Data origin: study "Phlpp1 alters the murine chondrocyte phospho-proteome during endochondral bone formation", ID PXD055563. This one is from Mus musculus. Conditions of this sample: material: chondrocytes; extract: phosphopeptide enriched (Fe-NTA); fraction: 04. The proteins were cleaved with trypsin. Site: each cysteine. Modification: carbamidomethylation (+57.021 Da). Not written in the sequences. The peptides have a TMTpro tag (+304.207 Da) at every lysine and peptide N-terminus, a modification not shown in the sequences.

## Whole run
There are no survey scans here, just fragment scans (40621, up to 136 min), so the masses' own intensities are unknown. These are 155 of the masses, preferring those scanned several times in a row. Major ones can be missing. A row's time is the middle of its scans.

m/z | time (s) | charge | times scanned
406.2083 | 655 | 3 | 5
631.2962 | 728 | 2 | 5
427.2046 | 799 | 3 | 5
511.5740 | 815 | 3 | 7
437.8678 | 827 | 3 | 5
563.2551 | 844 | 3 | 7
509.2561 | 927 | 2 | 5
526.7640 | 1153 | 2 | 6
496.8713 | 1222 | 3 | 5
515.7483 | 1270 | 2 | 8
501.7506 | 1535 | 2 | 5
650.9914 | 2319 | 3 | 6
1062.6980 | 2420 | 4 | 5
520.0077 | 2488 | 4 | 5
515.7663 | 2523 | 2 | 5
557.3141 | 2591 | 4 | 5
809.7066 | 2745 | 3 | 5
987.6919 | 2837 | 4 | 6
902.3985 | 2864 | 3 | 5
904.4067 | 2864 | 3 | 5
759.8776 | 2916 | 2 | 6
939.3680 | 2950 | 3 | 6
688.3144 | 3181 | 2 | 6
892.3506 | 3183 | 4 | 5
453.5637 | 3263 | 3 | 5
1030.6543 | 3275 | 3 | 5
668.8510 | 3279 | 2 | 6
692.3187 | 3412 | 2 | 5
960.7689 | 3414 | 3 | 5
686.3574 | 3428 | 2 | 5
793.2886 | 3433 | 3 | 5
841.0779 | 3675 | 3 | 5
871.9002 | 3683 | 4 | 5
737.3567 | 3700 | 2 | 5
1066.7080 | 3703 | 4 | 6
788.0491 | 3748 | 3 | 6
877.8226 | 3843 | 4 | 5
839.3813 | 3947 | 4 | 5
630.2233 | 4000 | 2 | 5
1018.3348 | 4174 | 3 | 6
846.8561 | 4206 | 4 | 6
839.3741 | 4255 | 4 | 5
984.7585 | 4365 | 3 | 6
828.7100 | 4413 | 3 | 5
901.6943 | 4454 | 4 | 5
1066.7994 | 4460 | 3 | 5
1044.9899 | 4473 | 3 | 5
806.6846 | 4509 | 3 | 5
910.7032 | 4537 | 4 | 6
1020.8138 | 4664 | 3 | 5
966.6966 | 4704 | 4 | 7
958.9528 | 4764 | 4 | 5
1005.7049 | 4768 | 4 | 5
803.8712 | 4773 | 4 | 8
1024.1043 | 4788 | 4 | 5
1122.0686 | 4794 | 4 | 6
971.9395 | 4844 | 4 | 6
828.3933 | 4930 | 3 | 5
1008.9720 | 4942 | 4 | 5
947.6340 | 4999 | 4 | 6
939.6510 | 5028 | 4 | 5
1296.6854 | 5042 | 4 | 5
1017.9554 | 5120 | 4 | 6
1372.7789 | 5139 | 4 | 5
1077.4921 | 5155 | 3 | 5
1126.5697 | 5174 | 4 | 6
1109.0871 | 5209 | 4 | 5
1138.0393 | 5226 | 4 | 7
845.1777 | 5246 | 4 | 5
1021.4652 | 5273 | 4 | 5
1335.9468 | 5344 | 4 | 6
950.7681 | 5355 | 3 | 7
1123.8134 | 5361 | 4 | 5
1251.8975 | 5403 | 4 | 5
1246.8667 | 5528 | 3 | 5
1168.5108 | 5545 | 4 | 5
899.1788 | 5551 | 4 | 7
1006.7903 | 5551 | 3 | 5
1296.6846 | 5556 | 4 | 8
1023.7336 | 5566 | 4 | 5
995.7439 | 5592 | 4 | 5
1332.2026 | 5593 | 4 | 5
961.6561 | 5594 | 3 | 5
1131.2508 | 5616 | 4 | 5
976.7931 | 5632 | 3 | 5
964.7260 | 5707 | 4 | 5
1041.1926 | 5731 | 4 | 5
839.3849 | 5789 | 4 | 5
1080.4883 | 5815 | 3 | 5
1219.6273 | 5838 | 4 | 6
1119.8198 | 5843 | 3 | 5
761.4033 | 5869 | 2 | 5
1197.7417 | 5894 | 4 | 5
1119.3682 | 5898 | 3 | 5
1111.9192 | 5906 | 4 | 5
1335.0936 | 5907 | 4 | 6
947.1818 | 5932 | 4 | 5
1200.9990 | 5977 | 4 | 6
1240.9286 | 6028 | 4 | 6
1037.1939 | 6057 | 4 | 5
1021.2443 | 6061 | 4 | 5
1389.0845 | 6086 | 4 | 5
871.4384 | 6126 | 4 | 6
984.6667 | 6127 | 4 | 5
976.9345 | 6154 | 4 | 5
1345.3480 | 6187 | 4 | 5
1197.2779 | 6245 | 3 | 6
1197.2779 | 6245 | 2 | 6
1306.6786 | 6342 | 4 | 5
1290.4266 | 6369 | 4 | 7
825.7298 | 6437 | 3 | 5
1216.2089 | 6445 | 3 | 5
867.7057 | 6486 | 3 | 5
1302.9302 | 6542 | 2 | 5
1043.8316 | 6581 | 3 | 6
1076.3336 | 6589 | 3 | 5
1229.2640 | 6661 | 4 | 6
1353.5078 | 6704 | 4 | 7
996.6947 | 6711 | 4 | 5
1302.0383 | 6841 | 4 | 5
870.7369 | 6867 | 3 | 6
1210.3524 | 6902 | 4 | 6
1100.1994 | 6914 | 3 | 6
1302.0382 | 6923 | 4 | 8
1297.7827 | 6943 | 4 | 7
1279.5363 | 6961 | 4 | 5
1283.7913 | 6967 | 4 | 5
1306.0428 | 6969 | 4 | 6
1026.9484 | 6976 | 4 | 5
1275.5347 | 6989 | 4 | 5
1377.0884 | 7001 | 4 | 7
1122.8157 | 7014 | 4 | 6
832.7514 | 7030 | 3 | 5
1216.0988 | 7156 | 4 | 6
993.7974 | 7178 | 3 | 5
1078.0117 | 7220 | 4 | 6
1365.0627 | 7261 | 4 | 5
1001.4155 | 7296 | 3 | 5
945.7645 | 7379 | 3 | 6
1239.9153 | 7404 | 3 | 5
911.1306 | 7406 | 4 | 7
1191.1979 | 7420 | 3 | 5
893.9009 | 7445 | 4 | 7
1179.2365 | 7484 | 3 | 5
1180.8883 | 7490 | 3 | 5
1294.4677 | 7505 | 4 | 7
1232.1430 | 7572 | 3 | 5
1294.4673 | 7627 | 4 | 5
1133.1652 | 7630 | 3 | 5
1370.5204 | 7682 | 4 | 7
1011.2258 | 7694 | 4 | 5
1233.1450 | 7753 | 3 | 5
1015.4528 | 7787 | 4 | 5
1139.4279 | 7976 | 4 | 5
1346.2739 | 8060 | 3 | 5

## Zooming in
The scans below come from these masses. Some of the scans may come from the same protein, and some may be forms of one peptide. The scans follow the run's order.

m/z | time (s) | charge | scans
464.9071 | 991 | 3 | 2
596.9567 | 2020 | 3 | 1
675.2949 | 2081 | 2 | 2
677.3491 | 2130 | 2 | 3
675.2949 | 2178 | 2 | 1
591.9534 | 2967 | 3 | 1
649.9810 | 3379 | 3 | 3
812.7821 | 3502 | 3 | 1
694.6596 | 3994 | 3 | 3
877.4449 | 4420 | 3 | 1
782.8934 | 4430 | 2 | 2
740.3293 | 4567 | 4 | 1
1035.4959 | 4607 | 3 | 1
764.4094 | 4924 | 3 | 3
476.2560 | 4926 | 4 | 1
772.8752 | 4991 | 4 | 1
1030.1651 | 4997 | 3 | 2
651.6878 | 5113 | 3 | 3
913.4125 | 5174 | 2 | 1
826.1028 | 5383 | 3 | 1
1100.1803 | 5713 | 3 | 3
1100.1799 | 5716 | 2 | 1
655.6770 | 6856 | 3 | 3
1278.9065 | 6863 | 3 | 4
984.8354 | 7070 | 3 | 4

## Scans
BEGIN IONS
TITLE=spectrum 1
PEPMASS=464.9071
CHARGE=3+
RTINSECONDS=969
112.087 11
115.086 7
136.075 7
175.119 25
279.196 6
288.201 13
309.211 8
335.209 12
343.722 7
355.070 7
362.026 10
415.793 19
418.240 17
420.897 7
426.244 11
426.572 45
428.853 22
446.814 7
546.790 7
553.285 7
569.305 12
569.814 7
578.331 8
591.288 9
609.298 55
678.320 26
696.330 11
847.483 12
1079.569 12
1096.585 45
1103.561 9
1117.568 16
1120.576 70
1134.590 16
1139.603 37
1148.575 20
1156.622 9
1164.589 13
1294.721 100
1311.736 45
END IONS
Candidate: RRS[Phospho]PSYSR, 0.90
Labelled peaks: {"imm(R-17)": 112.087, "imm(Y)": 136.075, "y1": 175.119, "b2^2+": 309.211, "b3-98^2+": 343.722, "y5-18": 591.288, "y5": 609.298, "y6-98": 678.320}

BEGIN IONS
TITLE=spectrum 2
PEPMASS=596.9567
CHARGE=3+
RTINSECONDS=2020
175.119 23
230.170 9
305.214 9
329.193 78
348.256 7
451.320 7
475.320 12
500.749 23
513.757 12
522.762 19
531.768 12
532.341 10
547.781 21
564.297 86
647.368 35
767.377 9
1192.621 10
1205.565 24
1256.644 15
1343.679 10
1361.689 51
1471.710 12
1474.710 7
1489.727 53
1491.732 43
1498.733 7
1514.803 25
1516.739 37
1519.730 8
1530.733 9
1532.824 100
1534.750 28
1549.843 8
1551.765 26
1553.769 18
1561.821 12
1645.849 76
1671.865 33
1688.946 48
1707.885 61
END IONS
Candidate: GLGDQSSSRTS[Phospho]PGR, 0.75; GLGDQSSSRT[Phospho]SPGR, 0.05; GLGDQS[Phospho]SSRTSPGR, 0.05
Labelled peaks for the first candidate: {"y1": 175.119, "tag ion": 305.214, "y3": 329.193, "b2": 475.320, "y10-98^2+": 522.762, "b3": 532.341, "p-98^3+": 564.297, "b4": 647.368, "b9": 1192.621}

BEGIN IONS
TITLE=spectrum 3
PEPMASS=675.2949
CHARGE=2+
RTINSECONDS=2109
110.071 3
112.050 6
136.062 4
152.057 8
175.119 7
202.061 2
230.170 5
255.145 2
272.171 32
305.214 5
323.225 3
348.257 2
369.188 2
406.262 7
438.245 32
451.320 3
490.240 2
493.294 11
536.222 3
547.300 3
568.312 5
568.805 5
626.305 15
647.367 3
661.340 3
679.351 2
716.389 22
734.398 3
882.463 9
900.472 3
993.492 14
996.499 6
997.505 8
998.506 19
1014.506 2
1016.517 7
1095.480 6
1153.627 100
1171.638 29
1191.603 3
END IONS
Candidate: TSPGS[Phospho]PS[Phospho]PR, 0.98
Labelled peaks: {"y1": 175.119, "y2-17": 255.145, "y2": 272.171, "tag ion": 305.214, "b1": 406.262, "y4-98": 438.245, "b2": 493.294, "y4": 536.222, "p-98^2+": 626.305, "b4": 647.367, "b5-98": 716.389}

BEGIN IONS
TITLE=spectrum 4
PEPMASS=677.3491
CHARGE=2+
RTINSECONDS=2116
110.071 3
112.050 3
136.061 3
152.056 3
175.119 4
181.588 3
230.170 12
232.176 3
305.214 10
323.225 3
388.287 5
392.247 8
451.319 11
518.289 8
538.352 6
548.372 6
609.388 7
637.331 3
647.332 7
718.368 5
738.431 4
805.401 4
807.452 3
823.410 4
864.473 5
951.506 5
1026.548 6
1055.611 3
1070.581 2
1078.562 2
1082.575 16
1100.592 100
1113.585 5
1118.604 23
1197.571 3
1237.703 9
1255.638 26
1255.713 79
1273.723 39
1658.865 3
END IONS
Candidate: SGS[Phospho]EASK, 0.90
Labelled peaks: {"tag ion": 305.214, "b1": 392.247, "y1": 451.319, "b3-98": 518.289, "y2": 538.352, "y3": 609.388, "b4-98": 647.332, "b5-98": 718.368, "y4": 738.431, "b6-98": 805.401, "y5-98": 807.452, "y6-98": 864.473}

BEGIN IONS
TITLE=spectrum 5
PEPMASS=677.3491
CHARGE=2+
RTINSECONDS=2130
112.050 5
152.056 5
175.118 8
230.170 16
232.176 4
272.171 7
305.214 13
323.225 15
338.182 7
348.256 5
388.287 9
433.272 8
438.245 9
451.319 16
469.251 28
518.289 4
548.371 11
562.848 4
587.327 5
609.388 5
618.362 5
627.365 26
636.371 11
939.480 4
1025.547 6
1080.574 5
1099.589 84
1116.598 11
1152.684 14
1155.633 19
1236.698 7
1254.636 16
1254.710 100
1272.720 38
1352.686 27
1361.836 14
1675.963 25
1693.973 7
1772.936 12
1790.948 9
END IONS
Candidate: S[Phospho]GSEASK, 0.60; SGS[Phospho]EASK, 0.30
Labelled peaks for the first candidate: {"tag ion": 305.214, "y1": 451.319, "b3-98": 518.289, "y3": 609.388}

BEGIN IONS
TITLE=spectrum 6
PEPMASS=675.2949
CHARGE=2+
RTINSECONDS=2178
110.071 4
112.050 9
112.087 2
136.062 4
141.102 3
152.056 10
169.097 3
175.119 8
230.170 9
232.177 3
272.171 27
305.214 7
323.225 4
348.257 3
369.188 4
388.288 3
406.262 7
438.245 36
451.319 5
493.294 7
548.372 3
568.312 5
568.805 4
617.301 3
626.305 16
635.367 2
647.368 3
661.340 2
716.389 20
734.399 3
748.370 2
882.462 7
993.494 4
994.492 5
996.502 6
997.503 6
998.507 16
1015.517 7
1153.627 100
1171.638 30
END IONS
The same precursor as scan 3. Recurring here: scan 3's b1, b2, b4, y1 and y2.
Candidate: TSPGS[Phospho]PS[Phospho]PR, 0.99
Labelled peaks: {"imm(R-17)": 112.087, "y1": 175.119, "y2": 272.171, "tag ion": 305.214, "b1": 406.262, "y4-98": 438.245, "b2": 493.294, "p-98^2+": 626.305, "b4": 647.368, "b5-98": 716.389}

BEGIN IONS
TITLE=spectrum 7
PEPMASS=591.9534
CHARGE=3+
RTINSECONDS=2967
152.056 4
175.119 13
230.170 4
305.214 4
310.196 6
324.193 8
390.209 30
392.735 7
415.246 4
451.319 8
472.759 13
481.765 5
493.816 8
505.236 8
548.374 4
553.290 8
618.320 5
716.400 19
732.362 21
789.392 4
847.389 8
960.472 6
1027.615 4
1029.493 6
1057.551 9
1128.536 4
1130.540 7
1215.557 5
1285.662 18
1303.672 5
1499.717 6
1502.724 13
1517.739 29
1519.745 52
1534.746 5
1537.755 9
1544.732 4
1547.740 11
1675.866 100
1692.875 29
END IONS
Candidate: RGES[Phospho]LDNLDSQR, 0.99
Labelled peaks: {"y1": 175.119, "tag ion": 305.214, "b3^2+": 324.193, "y3": 390.209, "b5-98^2+": 415.246, "b6-98^2+": 472.759, "y4": 505.236, "y5": 618.320, "b4-98": 716.400, "y6": 732.362, "y7": 847.389, "y8": 960.472, "y9-98": 1029.493, "y11-98": 1215.557}

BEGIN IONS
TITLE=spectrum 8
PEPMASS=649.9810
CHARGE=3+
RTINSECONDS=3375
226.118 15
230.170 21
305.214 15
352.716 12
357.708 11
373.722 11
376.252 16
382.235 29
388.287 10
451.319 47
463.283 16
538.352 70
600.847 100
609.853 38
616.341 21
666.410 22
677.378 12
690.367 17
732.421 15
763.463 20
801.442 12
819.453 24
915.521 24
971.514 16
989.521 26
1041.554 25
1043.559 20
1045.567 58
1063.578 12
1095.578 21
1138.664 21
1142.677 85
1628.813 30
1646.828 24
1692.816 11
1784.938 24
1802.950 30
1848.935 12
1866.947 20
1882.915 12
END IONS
Candidate: ASLS[Phospho]SSST[Phospho]PQSK, 0.30; ASLSS[Phospho]SST[Phospho]PQSK, 0.25; ASLSSSS[Phospho]T[Phospho]PQSK, 0.10; ASLS[Phospho]SSS[Phospho]TPQSK, 0.10
Labelled peaks for the first candidate: {"tag ion": 305.214, "y4-17^2+": 373.722, "b1": 376.252, "y4^2+": 382.235, "y1": 451.319, "b2": 463.283, "y2": 538.352, "y3": 666.410, "b5-98": 732.421, "y4": 763.463, "b6-98": 819.453}

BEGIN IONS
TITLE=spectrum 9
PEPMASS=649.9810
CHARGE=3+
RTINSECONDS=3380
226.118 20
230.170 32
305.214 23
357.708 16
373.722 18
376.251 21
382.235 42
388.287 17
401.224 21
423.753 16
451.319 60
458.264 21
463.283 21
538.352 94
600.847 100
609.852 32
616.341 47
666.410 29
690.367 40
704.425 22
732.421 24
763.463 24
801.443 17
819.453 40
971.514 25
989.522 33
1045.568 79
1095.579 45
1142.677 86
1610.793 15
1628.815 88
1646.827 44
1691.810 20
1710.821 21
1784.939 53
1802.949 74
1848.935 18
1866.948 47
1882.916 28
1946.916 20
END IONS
Candidate: ASLS[Phospho]SSST[Phospho]PQSK, 0.45; ASLSS[Phospho]SST[Phospho]PQSK, 0.35; ASLSSS[Phospho]ST[Phospho]PQSK, 0.05; ASLSSSS[Phospho]T[Phospho]PQSK, 0.05
Labelled peaks for the first candidate: {"tag ion": 305.214, "y4-17^2+": 373.722, "b1": 376.251, "y4^2+": 382.235, "y5-98^2+": 423.753, "y1": 451.319, "b2": 463.283, "y2": 538.352, "y3": 666.410, "b5-98": 732.421, "y4": 763.463, "b6-98": 819.453}

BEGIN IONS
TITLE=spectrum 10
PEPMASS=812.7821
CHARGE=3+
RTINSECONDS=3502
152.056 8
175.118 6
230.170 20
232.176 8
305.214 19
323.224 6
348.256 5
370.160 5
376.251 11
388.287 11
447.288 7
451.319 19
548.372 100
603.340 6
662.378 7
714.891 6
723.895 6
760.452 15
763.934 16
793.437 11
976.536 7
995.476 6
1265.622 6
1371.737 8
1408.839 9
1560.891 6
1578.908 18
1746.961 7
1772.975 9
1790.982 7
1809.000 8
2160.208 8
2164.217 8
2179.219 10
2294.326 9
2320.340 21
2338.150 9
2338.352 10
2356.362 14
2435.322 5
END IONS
Candidate: AASQGSGLKTS[Phospho]PDPK, 0.95; AASQGSGLKT[Phospho]SPDPK, 0.05
Labelled peaks for the first candidate: {"tag ion": 305.214, "a1": 348.256, "b1": 376.251, "b2": 447.288, "y1": 451.319, "y2": 548.372, "b4": 662.378, "y4": 760.452, "b8": 976.536, "b9": 1408.839, "b11-98": 1578.908, "b13-98": 1790.982}

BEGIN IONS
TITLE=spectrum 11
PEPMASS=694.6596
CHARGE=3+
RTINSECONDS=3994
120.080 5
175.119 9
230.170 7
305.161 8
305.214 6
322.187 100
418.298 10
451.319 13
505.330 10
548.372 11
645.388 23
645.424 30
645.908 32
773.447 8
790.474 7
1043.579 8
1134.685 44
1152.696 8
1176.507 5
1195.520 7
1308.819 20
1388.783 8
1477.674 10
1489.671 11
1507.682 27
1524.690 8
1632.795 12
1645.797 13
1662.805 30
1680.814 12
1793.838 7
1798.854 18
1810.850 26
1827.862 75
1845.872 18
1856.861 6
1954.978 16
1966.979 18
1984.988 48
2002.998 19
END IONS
Candidate: SLERPSSSAS[Phospho]MAGDFR, 0.30; SLERPSS[Phospho]SASMAGDFR, 0.30; SLERPSSS[Phospho]ASMAGDFR, 0.20; SLERPS[Phospho]SSASMAGDFR, 0.15
Labelled peaks for the first candidate: {"imm(F)": 120.080, "y1": 175.119, "y2-17": 305.161, "tag ion": 305.214, "y2": 322.187, "b2": 505.330, "b4-17": 773.447, "b4": 790.474, "b7-18": 1043.579, "b14-98": 1662.805}

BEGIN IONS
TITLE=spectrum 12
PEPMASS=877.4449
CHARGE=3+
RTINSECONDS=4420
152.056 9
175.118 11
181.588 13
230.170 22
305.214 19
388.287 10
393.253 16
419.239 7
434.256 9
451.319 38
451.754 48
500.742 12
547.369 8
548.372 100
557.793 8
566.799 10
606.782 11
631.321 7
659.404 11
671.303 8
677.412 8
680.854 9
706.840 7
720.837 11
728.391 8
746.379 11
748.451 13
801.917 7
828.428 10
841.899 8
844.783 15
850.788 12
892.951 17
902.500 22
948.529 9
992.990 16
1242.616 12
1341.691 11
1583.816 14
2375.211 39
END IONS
Candidate: EQTRT[Phospho]PDEVLEAEAEPK, 0.95
Labelled peaks: {"tag ion": 305.214, "b1": 434.256, "y1": 451.319, "b5-98^2+": 451.754, "b5^2+": 500.742, "y2": 548.372, "b7-98^2+": 557.793, "b7^2+": 606.782, "y3-18": 659.404, "b8^2+": 671.303, "y3": 677.412, "b9^2+": 720.837, "b10-98^2+": 728.391, "y4": 748.451, "b12-98^2+": 828.428, "b11^2+": 841.899, "p-98^3+": 844.783, "b13-98^2+": 892.951, "b5-98": 902.500, "y6": 948.529, "b15-98^2+": 992.990}

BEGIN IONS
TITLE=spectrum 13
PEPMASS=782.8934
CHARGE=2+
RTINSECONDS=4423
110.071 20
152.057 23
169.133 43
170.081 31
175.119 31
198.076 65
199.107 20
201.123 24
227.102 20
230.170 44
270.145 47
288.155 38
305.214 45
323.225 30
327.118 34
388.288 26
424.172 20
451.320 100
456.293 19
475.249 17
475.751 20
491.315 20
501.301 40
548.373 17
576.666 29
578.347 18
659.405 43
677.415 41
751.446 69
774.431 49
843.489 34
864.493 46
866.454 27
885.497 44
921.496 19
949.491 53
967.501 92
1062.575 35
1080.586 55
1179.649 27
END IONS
Candidate: SVSSGSGTLVST[Phospho]V, 0.55; SVSSGSGTLVS[Phospho]TV, 0.40
Labelled peaks for the first candidate: {"y2-98": 201.123, "y3-98": 288.155, "tag ion": 305.214, "b2": 491.315, "b3": 578.347, "b7": 866.454, "b8-18": 949.491, "b8": 967.501, "b9-18": 1062.575, "b9": 1080.586, "b10": 1179.649}

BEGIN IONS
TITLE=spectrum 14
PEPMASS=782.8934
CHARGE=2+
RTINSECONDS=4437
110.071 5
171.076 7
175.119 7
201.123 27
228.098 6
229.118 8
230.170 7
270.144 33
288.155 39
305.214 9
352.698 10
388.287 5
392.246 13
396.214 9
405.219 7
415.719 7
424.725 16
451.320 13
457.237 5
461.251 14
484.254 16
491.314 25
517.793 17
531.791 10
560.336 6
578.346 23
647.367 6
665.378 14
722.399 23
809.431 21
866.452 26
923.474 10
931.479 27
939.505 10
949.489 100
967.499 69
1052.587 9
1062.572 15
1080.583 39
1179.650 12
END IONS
Candidate: SVSSGSGTLVST[Phospho]V, 0.80; SVSSGSGTLVS[Phospho]TV, 0.20
Labelled peaks for the first candidate: {"y2-98": 201.123, "y3-98": 288.155, "tag ion": 305.214, "b1": 392.246, "b2": 491.314, "b3-18": 560.336, "b3": 578.346, "b4-18": 647.367, "b4": 665.378, "b5": 722.399, "b6": 809.431, "b7": 866.452, "a8": 939.505, "b8-18": 949.489, "b8": 967.499, "a9": 1052.587, "b9-18": 1062.572, "b9": 1080.583, "b10": 1179.650}

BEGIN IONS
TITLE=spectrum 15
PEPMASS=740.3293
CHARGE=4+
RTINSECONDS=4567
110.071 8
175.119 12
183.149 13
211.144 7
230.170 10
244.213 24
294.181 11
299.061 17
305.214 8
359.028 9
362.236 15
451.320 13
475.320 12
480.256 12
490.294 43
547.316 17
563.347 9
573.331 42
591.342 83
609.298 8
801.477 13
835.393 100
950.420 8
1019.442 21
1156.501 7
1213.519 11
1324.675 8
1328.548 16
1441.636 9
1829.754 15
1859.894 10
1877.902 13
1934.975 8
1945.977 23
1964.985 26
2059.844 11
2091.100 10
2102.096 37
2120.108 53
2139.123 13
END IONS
Candidate: GQTPLTEGSEDLDGHS[Phospho]DPEESFAR, 0.99
Labelled peaks: {"imm(H)": 110.071, "y1": 175.119, "internal-PL-28": 183.149, "internal-PL": 211.144, "tag ion": 305.214, "b1": 362.236, "y4": 480.256, "b2": 490.294, "a3": 563.347, "b3-18": 573.331, "b3": 591.342, "y5": 609.298, "b5": 801.477, "y7": 835.393, "y8": 950.420, "y9-98": 1019.442, "y10-98": 1156.501, "y11-98": 1213.519, "y12-98": 1328.548, "y13-98": 1441.636, "y17-98": 1829.754, "y19-98": 2059.844}

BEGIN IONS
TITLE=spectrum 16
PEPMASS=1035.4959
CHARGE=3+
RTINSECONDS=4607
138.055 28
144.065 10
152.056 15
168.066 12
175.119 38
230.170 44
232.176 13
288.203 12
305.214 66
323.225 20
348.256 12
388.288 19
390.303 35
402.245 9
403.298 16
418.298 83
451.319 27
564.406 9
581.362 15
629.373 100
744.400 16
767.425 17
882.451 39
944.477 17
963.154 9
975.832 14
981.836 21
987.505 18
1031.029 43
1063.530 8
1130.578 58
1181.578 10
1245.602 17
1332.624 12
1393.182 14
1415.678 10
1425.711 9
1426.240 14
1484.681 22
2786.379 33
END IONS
Candidate: IYGEN[Deamidated]GS[Phospho]KSM[Oxidation]SDVSAEDVQNLR, 0.90
Labelled peaks: {"y1": 175.119, "y2": 288.203, "tag ion": 305.214, "a1": 390.303, "y3": 402.245, "b1": 418.298, "b2": 581.362, "y5": 629.373, "y6": 744.400, "b4": 767.425, "b5": 882.451, "y8": 944.477, "y10": 1130.578, "y11": 1245.602, "y13-64": 1415.678}

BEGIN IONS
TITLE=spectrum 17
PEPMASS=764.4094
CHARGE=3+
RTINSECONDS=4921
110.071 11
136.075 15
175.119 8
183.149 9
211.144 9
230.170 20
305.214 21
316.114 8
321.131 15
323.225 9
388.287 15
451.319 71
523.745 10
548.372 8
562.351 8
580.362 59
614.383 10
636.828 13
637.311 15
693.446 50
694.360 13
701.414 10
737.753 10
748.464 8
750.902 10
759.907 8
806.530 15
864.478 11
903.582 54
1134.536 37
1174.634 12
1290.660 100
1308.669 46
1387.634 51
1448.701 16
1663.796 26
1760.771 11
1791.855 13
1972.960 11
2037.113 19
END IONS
Candidate: SRSTT[Phospho]ELNDPLIEK, 0.30; SRS[Phospho]TTELNDPLIEK, 0.25; S[Phospho]RSTTELNDPLIEK, 0.20; SRST[Phospho]TELNDPLIEK, 0.20
Labelled peaks for the first candidate: {"internal-PL-28": 183.149, "internal-PL": 211.144, "tag ion": 305.214, "y1": 451.319, "b6^2+": 523.745, "y2-18": 562.351, "y2": 580.362, "b8^2+": 637.311, "y3": 693.446, "b10-98^2+": 694.360, "b11-98^2+": 750.902, "y4": 806.530, "y5": 903.582, "b9-98": 1290.660}

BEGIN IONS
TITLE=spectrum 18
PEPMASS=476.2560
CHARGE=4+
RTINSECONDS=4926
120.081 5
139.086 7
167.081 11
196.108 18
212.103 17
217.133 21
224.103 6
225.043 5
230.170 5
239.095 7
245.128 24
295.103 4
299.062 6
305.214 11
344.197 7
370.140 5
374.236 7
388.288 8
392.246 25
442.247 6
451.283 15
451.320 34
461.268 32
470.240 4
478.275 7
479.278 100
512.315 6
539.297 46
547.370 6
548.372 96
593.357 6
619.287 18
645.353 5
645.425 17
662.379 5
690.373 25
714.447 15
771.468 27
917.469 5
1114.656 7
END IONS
Candidate: SSPNPFVGS[Phospho]PPK, 0.99
Labelled peaks: {"imm(F)": 120.081, "internal-PN": 212.103, "internal-PF-28": 217.133, "internal-PF": 245.128, "tag ion": 305.214, "internal-PFV": 344.197, "b1": 392.246, "a2": 451.283, "y1": 451.320, "b2-18": 461.268, "b2": 479.278, "y2": 548.372, "y3": 645.425, "a4": 662.379, "b4": 690.373, "y4-98": 714.447, "y5-98": 771.468, "b6-17": 917.469, "y8-98": 1114.656}

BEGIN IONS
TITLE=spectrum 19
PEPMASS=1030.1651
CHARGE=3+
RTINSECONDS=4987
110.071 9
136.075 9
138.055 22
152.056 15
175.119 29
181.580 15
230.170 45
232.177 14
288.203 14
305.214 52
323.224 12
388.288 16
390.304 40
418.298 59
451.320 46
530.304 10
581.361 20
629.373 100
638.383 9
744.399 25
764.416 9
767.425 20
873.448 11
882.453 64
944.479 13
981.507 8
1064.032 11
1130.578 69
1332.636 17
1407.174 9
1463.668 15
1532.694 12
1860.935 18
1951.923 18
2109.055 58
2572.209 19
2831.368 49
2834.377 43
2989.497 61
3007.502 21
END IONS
Against scan 16, the neutral mass is about 15.99 Da lighter. Shared peaks include that scan's b4, b5, y1, y2, y5, y6, y8 and y10.
Candidate: IYGEN[Deamidated]GS[Phospho]KSMSDVSAEDVQNLR, 0.90
Labelled peaks: {"imm(Y)": 136.075, "y1": 175.119, "y2": 288.203, "tag ion": 305.214, "a1": 390.304, "b1": 418.298, "y4": 530.304, "b2": 581.361, "y5": 629.373, "b3": 638.383, "y6": 744.399, "b9-98^2+": 764.416, "b4": 767.425, "y7": 873.448, "b5": 882.453, "y8": 944.479, "y10": 1130.578, "y12": 1332.636, "y13": 1463.668, "y14-18": 1532.694, "b12-98": 1860.935, "y17-98": 2109.055}

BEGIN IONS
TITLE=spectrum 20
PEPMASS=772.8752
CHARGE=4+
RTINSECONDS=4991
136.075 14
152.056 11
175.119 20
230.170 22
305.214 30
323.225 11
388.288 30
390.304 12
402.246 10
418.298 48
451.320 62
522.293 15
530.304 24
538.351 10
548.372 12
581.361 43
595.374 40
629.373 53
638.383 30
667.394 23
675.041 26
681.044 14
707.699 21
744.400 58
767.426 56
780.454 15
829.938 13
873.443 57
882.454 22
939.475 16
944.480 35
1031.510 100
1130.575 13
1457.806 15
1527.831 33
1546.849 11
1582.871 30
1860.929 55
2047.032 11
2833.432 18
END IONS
The same neutral mass as scan 19, in a different charge state and at about the same time. A modification may sit on another residue here, which would move the fragments between the two sites. Shared peaks include that scan's b5, y1, y4, y5, y6, y7, y8 and y10.
Candidate: IYGEN[Deamidated]GSKS[Phospho]MSDVSAEDVQNLR, 0.90
Labelled peaks: {"imm(Y)": 136.075, "y1": 175.119, "tag ion": 305.214, "a1": 390.304, "y3": 402.246, "b1": 418.298, "y4": 530.304, "b2": 581.361, "y5": 629.373, "b3": 638.383, "y6": 744.400, "b4": 767.426, "b10-98^2+": 829.938, "y7": 873.443, "b5": 882.454, "b6": 939.475, "y8": 944.480, "y9": 1031.510, "y10": 1130.575, "b9-98": 1527.831, "b12-98": 1860.929, "b14-98": 2047.032}

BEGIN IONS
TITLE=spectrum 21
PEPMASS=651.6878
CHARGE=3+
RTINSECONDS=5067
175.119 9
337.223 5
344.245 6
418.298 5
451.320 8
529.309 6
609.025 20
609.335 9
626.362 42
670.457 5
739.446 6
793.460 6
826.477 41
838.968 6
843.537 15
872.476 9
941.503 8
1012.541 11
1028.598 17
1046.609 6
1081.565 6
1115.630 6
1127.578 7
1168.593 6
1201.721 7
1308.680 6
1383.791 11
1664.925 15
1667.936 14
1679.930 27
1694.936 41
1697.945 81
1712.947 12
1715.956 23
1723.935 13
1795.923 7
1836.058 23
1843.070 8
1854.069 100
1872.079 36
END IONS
Candidate: LLRSS[Phospho]ADSLPGPISR, 0.85; LLRS[Phospho]SADSLPGPISR, 0.15
Labelled peaks for the first candidate: {"y1": 175.119, "b3^2+": 344.245, "b1": 418.298, "y5": 529.309, "y6-17": 609.335, "y6": 626.362, "b3-17": 670.457, "y7": 739.446, "y8": 826.477, "b5-98": 843.537, "y11-98": 1081.565, "b7": 1127.578, "y12-98": 1168.593, "b11-98": 1383.791}

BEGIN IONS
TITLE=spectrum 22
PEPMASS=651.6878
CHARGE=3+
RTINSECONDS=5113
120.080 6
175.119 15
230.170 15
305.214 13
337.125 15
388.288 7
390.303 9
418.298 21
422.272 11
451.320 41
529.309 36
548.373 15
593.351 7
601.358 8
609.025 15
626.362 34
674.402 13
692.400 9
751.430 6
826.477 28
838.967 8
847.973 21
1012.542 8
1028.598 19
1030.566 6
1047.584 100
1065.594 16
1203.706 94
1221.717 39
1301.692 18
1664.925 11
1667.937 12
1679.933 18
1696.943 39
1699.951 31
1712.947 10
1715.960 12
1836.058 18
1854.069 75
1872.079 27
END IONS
The same precursor as scan 21. Shared peaks include that scan's b1, y1, y5, y6 and y8.
Candidate: LLRSS[Phospho]ADSLPGPISR, 0.65; LLRS[Phospho]SADSLPGPISR, 0.35
Labelled peaks for the first candidate: {"y1": 175.119, "tag ion": 305.214, "a1": 390.303, "b1": 418.298, "b5-98^2+": 422.272, "y5": 529.309, "y6": 626.362, "b11-98^2+": 692.400, "y8": 826.477, "b6": 1012.542}

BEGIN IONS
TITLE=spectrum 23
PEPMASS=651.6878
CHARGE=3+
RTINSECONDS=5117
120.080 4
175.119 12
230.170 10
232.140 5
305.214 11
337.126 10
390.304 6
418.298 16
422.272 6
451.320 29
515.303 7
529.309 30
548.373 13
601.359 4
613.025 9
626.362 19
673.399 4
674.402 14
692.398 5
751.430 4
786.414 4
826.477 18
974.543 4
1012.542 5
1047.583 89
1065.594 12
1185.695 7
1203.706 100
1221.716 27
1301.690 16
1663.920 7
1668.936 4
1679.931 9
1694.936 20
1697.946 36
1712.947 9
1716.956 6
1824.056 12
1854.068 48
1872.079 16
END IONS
Same precursor as scan 21. The peaks in common include scan 21's b1, y1, y5, y6 and y8.
Candidate: LLRSS[Phospho]ADSLPGPISR, 0.65; LLRS[Phospho]SADSLPGPISR, 0.30
Labelled peaks for the first candidate: {"y1": 175.119, "tag ion": 305.214, "a1": 390.304, "b1": 418.298, "b5-98^2+": 422.272, "b7-98^2+": 515.303, "y5": 529.309, "y6": 626.362, "b11-98^2+": 692.398, "y8": 826.477, "b6": 1012.542}

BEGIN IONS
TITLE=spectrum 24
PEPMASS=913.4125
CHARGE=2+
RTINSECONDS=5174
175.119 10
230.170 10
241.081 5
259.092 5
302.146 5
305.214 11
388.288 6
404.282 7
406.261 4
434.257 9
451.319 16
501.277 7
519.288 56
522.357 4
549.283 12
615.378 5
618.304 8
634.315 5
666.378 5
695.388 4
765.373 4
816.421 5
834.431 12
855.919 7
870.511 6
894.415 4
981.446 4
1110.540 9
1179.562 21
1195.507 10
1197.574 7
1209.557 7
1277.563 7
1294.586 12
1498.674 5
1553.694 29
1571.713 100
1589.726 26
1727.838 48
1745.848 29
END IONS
Candidate: EDS[Phospho]FESLDSLGSR, 0.99
Labelled peaks: {"y1": 175.119, "y3-17": 302.146, "tag ion": 305.214, "a1": 406.261, "b1": 434.257, "y5-18": 501.277, "y5": 519.288, "b2": 549.283, "b3-98": 618.304, "y6": 634.315, "b4-98": 765.373, "y8-18": 816.421, "y8": 834.431, "b5-98": 894.415, "b6-98": 981.446, "y10": 1110.540, "y11-98": 1179.562, "b8-98": 1209.557, "y12-98": 1294.586}

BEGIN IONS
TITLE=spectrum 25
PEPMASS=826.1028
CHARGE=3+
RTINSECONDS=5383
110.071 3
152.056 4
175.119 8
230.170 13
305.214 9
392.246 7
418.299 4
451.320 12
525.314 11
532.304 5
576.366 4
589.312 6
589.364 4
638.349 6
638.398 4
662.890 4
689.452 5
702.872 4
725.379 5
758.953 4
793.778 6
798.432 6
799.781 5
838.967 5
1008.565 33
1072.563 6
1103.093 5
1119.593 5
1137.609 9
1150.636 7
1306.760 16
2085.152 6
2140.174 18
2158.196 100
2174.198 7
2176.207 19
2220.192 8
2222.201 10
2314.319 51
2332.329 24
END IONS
Candidate: SAS[Phospho]VNKEPICLPGIM[Oxidation]R, 0.95
Labelled peaks: {"y1": 175.119, "tag ion": 305.214, "b1": 392.246, "y5-64": 525.314, "b3-98": 532.304, "y5": 589.312, "b6-98^2+": 589.364, "b6^2+": 638.349, "y6-64": 638.398, "b7^2+": 702.872, "b9-98^2+": 758.953, "y7-64": 798.432, "b10-98^2+": 838.967, "y9-64": 1008.565, "y9": 1072.563, "y10-64": 1137.609, "b7-98": 1306.760}

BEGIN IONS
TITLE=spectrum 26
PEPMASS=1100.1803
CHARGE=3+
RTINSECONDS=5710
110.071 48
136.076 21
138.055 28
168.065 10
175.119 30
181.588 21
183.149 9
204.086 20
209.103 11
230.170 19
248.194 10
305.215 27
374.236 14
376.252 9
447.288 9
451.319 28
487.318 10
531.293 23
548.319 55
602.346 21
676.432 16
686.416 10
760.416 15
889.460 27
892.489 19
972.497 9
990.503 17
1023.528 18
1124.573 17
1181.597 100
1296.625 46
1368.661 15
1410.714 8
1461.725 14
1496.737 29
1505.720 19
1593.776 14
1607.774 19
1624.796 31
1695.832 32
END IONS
Candidate: S[Phospho]LDSAETYSQHAQSLDGTMGSSIPLYR, 0.99
Labelled peaks: {"imm(H)": 110.071, "imm(Y)": 136.076, "y1": 175.119, "internal-HA": 209.103, "tag ion": 305.215, "b2-98": 487.318, "y4-17": 531.293, "y4": 548.319, "b3-98": 602.346, "b5-98": 760.416, "b6-98": 889.460, "y8": 892.489, "b7-98": 990.503, "y9": 1023.528, "y10": 1124.573, "y11": 1181.597, "y12": 1296.625, "b10-98": 1368.661, "y14": 1496.737, "b11-98": 1505.720, "y15-17": 1607.774, "y15": 1624.796, "y16": 1695.832}

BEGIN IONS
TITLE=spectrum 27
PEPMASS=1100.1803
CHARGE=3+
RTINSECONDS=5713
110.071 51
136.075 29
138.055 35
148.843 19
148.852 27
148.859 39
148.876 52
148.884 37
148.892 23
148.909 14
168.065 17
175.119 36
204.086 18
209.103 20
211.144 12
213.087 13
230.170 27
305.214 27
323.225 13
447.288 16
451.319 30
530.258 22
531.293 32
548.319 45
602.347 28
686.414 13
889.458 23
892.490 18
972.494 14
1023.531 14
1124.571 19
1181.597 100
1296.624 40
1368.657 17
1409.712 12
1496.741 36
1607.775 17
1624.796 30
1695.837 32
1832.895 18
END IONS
Same precursor as scan 26 and at about the same time. Shared peaks include scan 26's y8, y9, y10, y11, y12, y14, y15 and y16.
Candidate: S[Phospho]LDSAETYSQHAQSLDGTMGSSIPLYR, 0.95
Labelled peaks: {"imm(H)": 110.071, "imm(Y)": 136.075, "y1": 175.119, "internal-HA": 209.103, "internal-IP": 211.144, "tag ion": 305.214, "y4-17": 531.293, "y4": 548.319, "b3-98": 602.347, "b6-98": 889.458, "y8": 892.490, "y9": 1023.531, "y10": 1124.571, "y11": 1181.597, "y12": 1296.624, "b10-98": 1368.657, "y13": 1409.712, "y14": 1496.741, "y15-17": 1607.775, "y15": 1624.796, "y16": 1695.837, "y17": 1832.895}

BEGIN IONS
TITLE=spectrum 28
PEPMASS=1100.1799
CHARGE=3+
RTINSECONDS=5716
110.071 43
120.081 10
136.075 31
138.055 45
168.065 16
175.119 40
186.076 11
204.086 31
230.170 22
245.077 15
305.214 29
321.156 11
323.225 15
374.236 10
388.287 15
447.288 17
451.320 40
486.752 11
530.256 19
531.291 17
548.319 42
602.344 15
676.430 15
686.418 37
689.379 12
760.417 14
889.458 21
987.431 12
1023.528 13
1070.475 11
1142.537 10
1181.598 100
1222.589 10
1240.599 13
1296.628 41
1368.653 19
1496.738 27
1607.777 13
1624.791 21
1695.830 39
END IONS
Same precursor as scan 26 and at about the same time. The peaks in common include that scan's y1, y4, y9, y11, y12, y14, y15 and y16.
Candidate: S[Phospho]LDSAETYSQHAQSLDGTMGSSIPLYR, 0.95
Labelled peaks: {"imm(H)": 110.071, "imm(Y)": 136.075, "y1": 175.119, "tag ion": 305.214, "y2-17": 321.156, "y4-17": 531.291, "y4": 548.319, "b3-98": 602.344, "b4-98": 689.379, "b5-98": 760.417, "b6-98": 889.458, "b6": 987.431, "y9": 1023.528, "b7-18": 1070.475, "y11": 1181.598, "b9-98": 1240.599, "y12": 1296.628, "b10-98": 1368.653, "y14": 1496.738, "y15-17": 1607.777, "y15": 1624.791, "y16": 1695.830}

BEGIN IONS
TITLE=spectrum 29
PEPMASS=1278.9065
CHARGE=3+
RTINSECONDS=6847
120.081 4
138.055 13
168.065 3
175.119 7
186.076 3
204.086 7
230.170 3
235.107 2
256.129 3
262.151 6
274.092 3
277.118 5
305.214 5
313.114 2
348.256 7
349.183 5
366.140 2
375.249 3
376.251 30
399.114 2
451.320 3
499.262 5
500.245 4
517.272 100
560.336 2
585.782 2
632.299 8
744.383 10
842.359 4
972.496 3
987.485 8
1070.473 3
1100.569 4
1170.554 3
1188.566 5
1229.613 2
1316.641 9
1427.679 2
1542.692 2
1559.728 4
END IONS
Candidate: APSS[Phospho]DLDTDAEGDDFELLDQSELNQLDPASSR, 0.85
Labelled peaks: {"imm(F)": 120.081, "y1": 175.119, "internal-PAS": 256.129, "y2": 262.151, "internal-FE": 277.118, "tag ion": 305.214, "a1": 348.256, "y3": 349.183, "b1": 376.251, "y5-18": 499.262, "y5-17": 500.245, "y5": 517.272, "b3": 560.336, "y6": 632.299, "b5-98": 744.383, "b5": 842.359, "b7-98": 972.496, "y9": 987.485, "b7": 1070.473, "y10": 1100.569, "b9-98": 1188.566, "y11": 1229.613, "y12": 1316.641, "y13-17": 1427.679, "y14-17": 1542.692, "y14": 1559.728}

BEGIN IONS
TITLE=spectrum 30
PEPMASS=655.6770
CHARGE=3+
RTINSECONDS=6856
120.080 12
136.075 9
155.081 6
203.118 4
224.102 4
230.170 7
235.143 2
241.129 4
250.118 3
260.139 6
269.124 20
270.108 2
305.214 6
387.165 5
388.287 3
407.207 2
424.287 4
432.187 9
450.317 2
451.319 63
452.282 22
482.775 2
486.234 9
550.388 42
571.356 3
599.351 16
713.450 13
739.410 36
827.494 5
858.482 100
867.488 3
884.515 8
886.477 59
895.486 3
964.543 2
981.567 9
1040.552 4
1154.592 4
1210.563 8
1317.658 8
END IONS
Candidate: FFGT[Phospho]FPGNYVK, 0.99
Labelled peaks: {"imm(F)": 120.080, "imm(Y)": 136.075, "internal-PG": 155.081, "internal-PGN": 269.124, "tag ion": 305.214, "a1": 424.287, "internal-PGNY": 432.187, "y1": 451.319, "b1": 452.282, "y6-17^2+": 482.775, "y2": 550.388, "a2": 571.356, "b2": 599.351, "y3": 713.450, "b4-98": 739.410, "y4": 827.494, "y5-17": 867.488, "y5": 884.515, "b5-98": 886.477, "y6-17": 964.543, "y6": 981.567, "b7-98": 1040.552, "b8-98": 1154.592, "b9-98": 1317.658}

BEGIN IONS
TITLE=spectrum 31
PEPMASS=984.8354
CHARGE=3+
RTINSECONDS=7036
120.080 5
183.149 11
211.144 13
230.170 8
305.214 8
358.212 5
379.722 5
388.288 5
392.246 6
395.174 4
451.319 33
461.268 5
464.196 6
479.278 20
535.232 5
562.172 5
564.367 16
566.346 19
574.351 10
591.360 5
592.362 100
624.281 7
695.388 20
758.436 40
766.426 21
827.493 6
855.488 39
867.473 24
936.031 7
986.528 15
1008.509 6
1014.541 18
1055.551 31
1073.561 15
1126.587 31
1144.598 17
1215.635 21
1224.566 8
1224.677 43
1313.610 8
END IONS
Candidate: SSLPS[Phospho]PMSAALSSQPLFTAEDK, 0.99
Labelled peaks: {"imm(F)": 120.080, "internal-LP-28": 183.149, "internal-LP": 211.144, "tag ion": 305.214, "internal-PLF": 358.212, "b1": 392.246, "y1": 451.319, "b2-18": 461.268, "b2": 479.278, "a3": 564.367, "y2": 566.346, "b3-18": 574.351, "b3": 592.362, "y3": 695.388, "b5-98": 758.436, "y4": 766.426, "b6-98": 855.488, "y5": 867.473, "b7-98": 986.528, "y6": 1014.541, "b8-98": 1073.561, "b9-98": 1144.598, "b10-98": 1215.635, "b9-18": 1224.566, "y8": 1224.677, "b10": 1313.610}

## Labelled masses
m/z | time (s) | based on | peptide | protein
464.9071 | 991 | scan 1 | RRS[Phospho]PSYSR | Cdk13 (or a close relative)
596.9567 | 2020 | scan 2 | GLGDQSSSRTS[Phospho]PGR (site uncertain) | Sorbs2
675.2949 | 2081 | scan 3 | TSPGS[Phospho]PS[Phospho]PR | Lmo7
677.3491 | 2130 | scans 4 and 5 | SGS[Phospho]EASK | Cdk13
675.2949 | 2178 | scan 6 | TSPGS[Phospho]PS[Phospho]PR | Lmo7
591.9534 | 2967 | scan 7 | RGES[Phospho]LDNLDSQR | Lmo7
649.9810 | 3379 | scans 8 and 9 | ASLS[Phospho]SSST[Phospho]PQSK (site uncertain) | Dab2
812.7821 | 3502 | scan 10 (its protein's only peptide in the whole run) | AASQGSGLKTS[Phospho]PDPK (site uncertain) | Knop1 (rests on one peptide)
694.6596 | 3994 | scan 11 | SLERPSSSAS[Phospho]MAGDFR (site uncertain) | Sorbs2
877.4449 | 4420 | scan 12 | EQTRT[Phospho]PDEVLEAEAEPK | Eif4g3
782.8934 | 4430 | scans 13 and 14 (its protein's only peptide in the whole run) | SVSSGSGTLVST[Phospho]V (site uncertain) | Baiap2 (or a close relative) (rests on one peptide)
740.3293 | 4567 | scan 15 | GQTPLTEGSEDLDGHS[Phospho]DPEESFAR | Retreg3
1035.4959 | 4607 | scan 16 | IYGEN[Deamidated]GS[Phospho]KSM[Oxidation]SDVSAEDVQNLR | Lmo7
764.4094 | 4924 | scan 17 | SRSTT[Phospho]ELNDPLIEK (site uncertain) | Lmo7
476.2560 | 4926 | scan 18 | SSPNPFVGS[Phospho]PPK | Dab2
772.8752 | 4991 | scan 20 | IYGEN[Deamidated]GSKS[Phospho]MSDVSAEDVQNLR | Lmo7
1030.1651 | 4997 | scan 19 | IYGEN[Deamidated]GS[Phospho]KSMSDVSAEDVQNLR | Lmo7
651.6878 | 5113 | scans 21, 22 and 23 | LLRSS[Phospho]ADSLPGPISR (site uncertain) | Ncoa5
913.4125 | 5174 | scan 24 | EDS[Phospho]FESLDSLGSR | Lmo7
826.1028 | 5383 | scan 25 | SAS[Phospho]VNKEPICLPGIM[Oxidation]R | Lmo7
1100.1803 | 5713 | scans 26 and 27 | S[Phospho]LDSAETYSQHAQSLDGTMGSSIPLYR | Sorbs2
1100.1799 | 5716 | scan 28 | S[Phospho]LDSAETYSQHAQSLDGTMGSSIPLYR | Sorbs2
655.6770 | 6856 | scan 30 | FFGT[Phospho]FPGNYVK | Sorbs2
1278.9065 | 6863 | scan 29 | APSS[Phospho]DLDTDAEGDDFELLDQSELNQLDPASSR | Retreg3
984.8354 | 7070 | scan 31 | SSLPS[Phospho]PMSAALSSQPLFTAEDK | Eif4g3

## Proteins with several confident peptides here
- Scans 1, 4 and 5: 2 peptides of Cyclin-dependent kinase 13 (Cdk13, Q69ZA1). These scans cover residues 224-230 and 366-373 of its 1511 residues. 1 of the peptides could also come from a close relative.
- Scans 2, 11, 26, 27, 28 and 30: 4 peptides of Sorbin and SH3 domain-containing protein 2 (Sorbs2, Q3UTJ2). These scans cover residues 130-156, 319-334, 348-361 and 1168-1178 of its 1180 residues.
- Scans 3, 6, 7, 16, 17, 19, 20, 24 and 25: 6 peptides of LIM domain only 7 (Lmo7, A0AAQ4VMV9). These scans cover residues 192-204, 310-331, 1105-1118, 1175-1202 and 1259-1267 of its 1347 residues.
- Scans 9 and 18: 2 peptides of Disabled homolog 2 (Dab2, P98078). These scans cover residues 322-333 and 393-404 of its 766 residues. Scan 8 may belong here too.
- Scans 12 and 31: 2 peptides of Eukaryotic translation initiation factor 4 gamma 3 (Eif4g3, Q80XI3). These scans cover residues 277-298 and 509-525 of its 1579 residues.
- Scans 15 and 29: 2 peptides of Reticulophagy regulator 3 (Retreg3, Q9CQV4). These scans cover residues 305-328 and 433-464 of its 466 residues.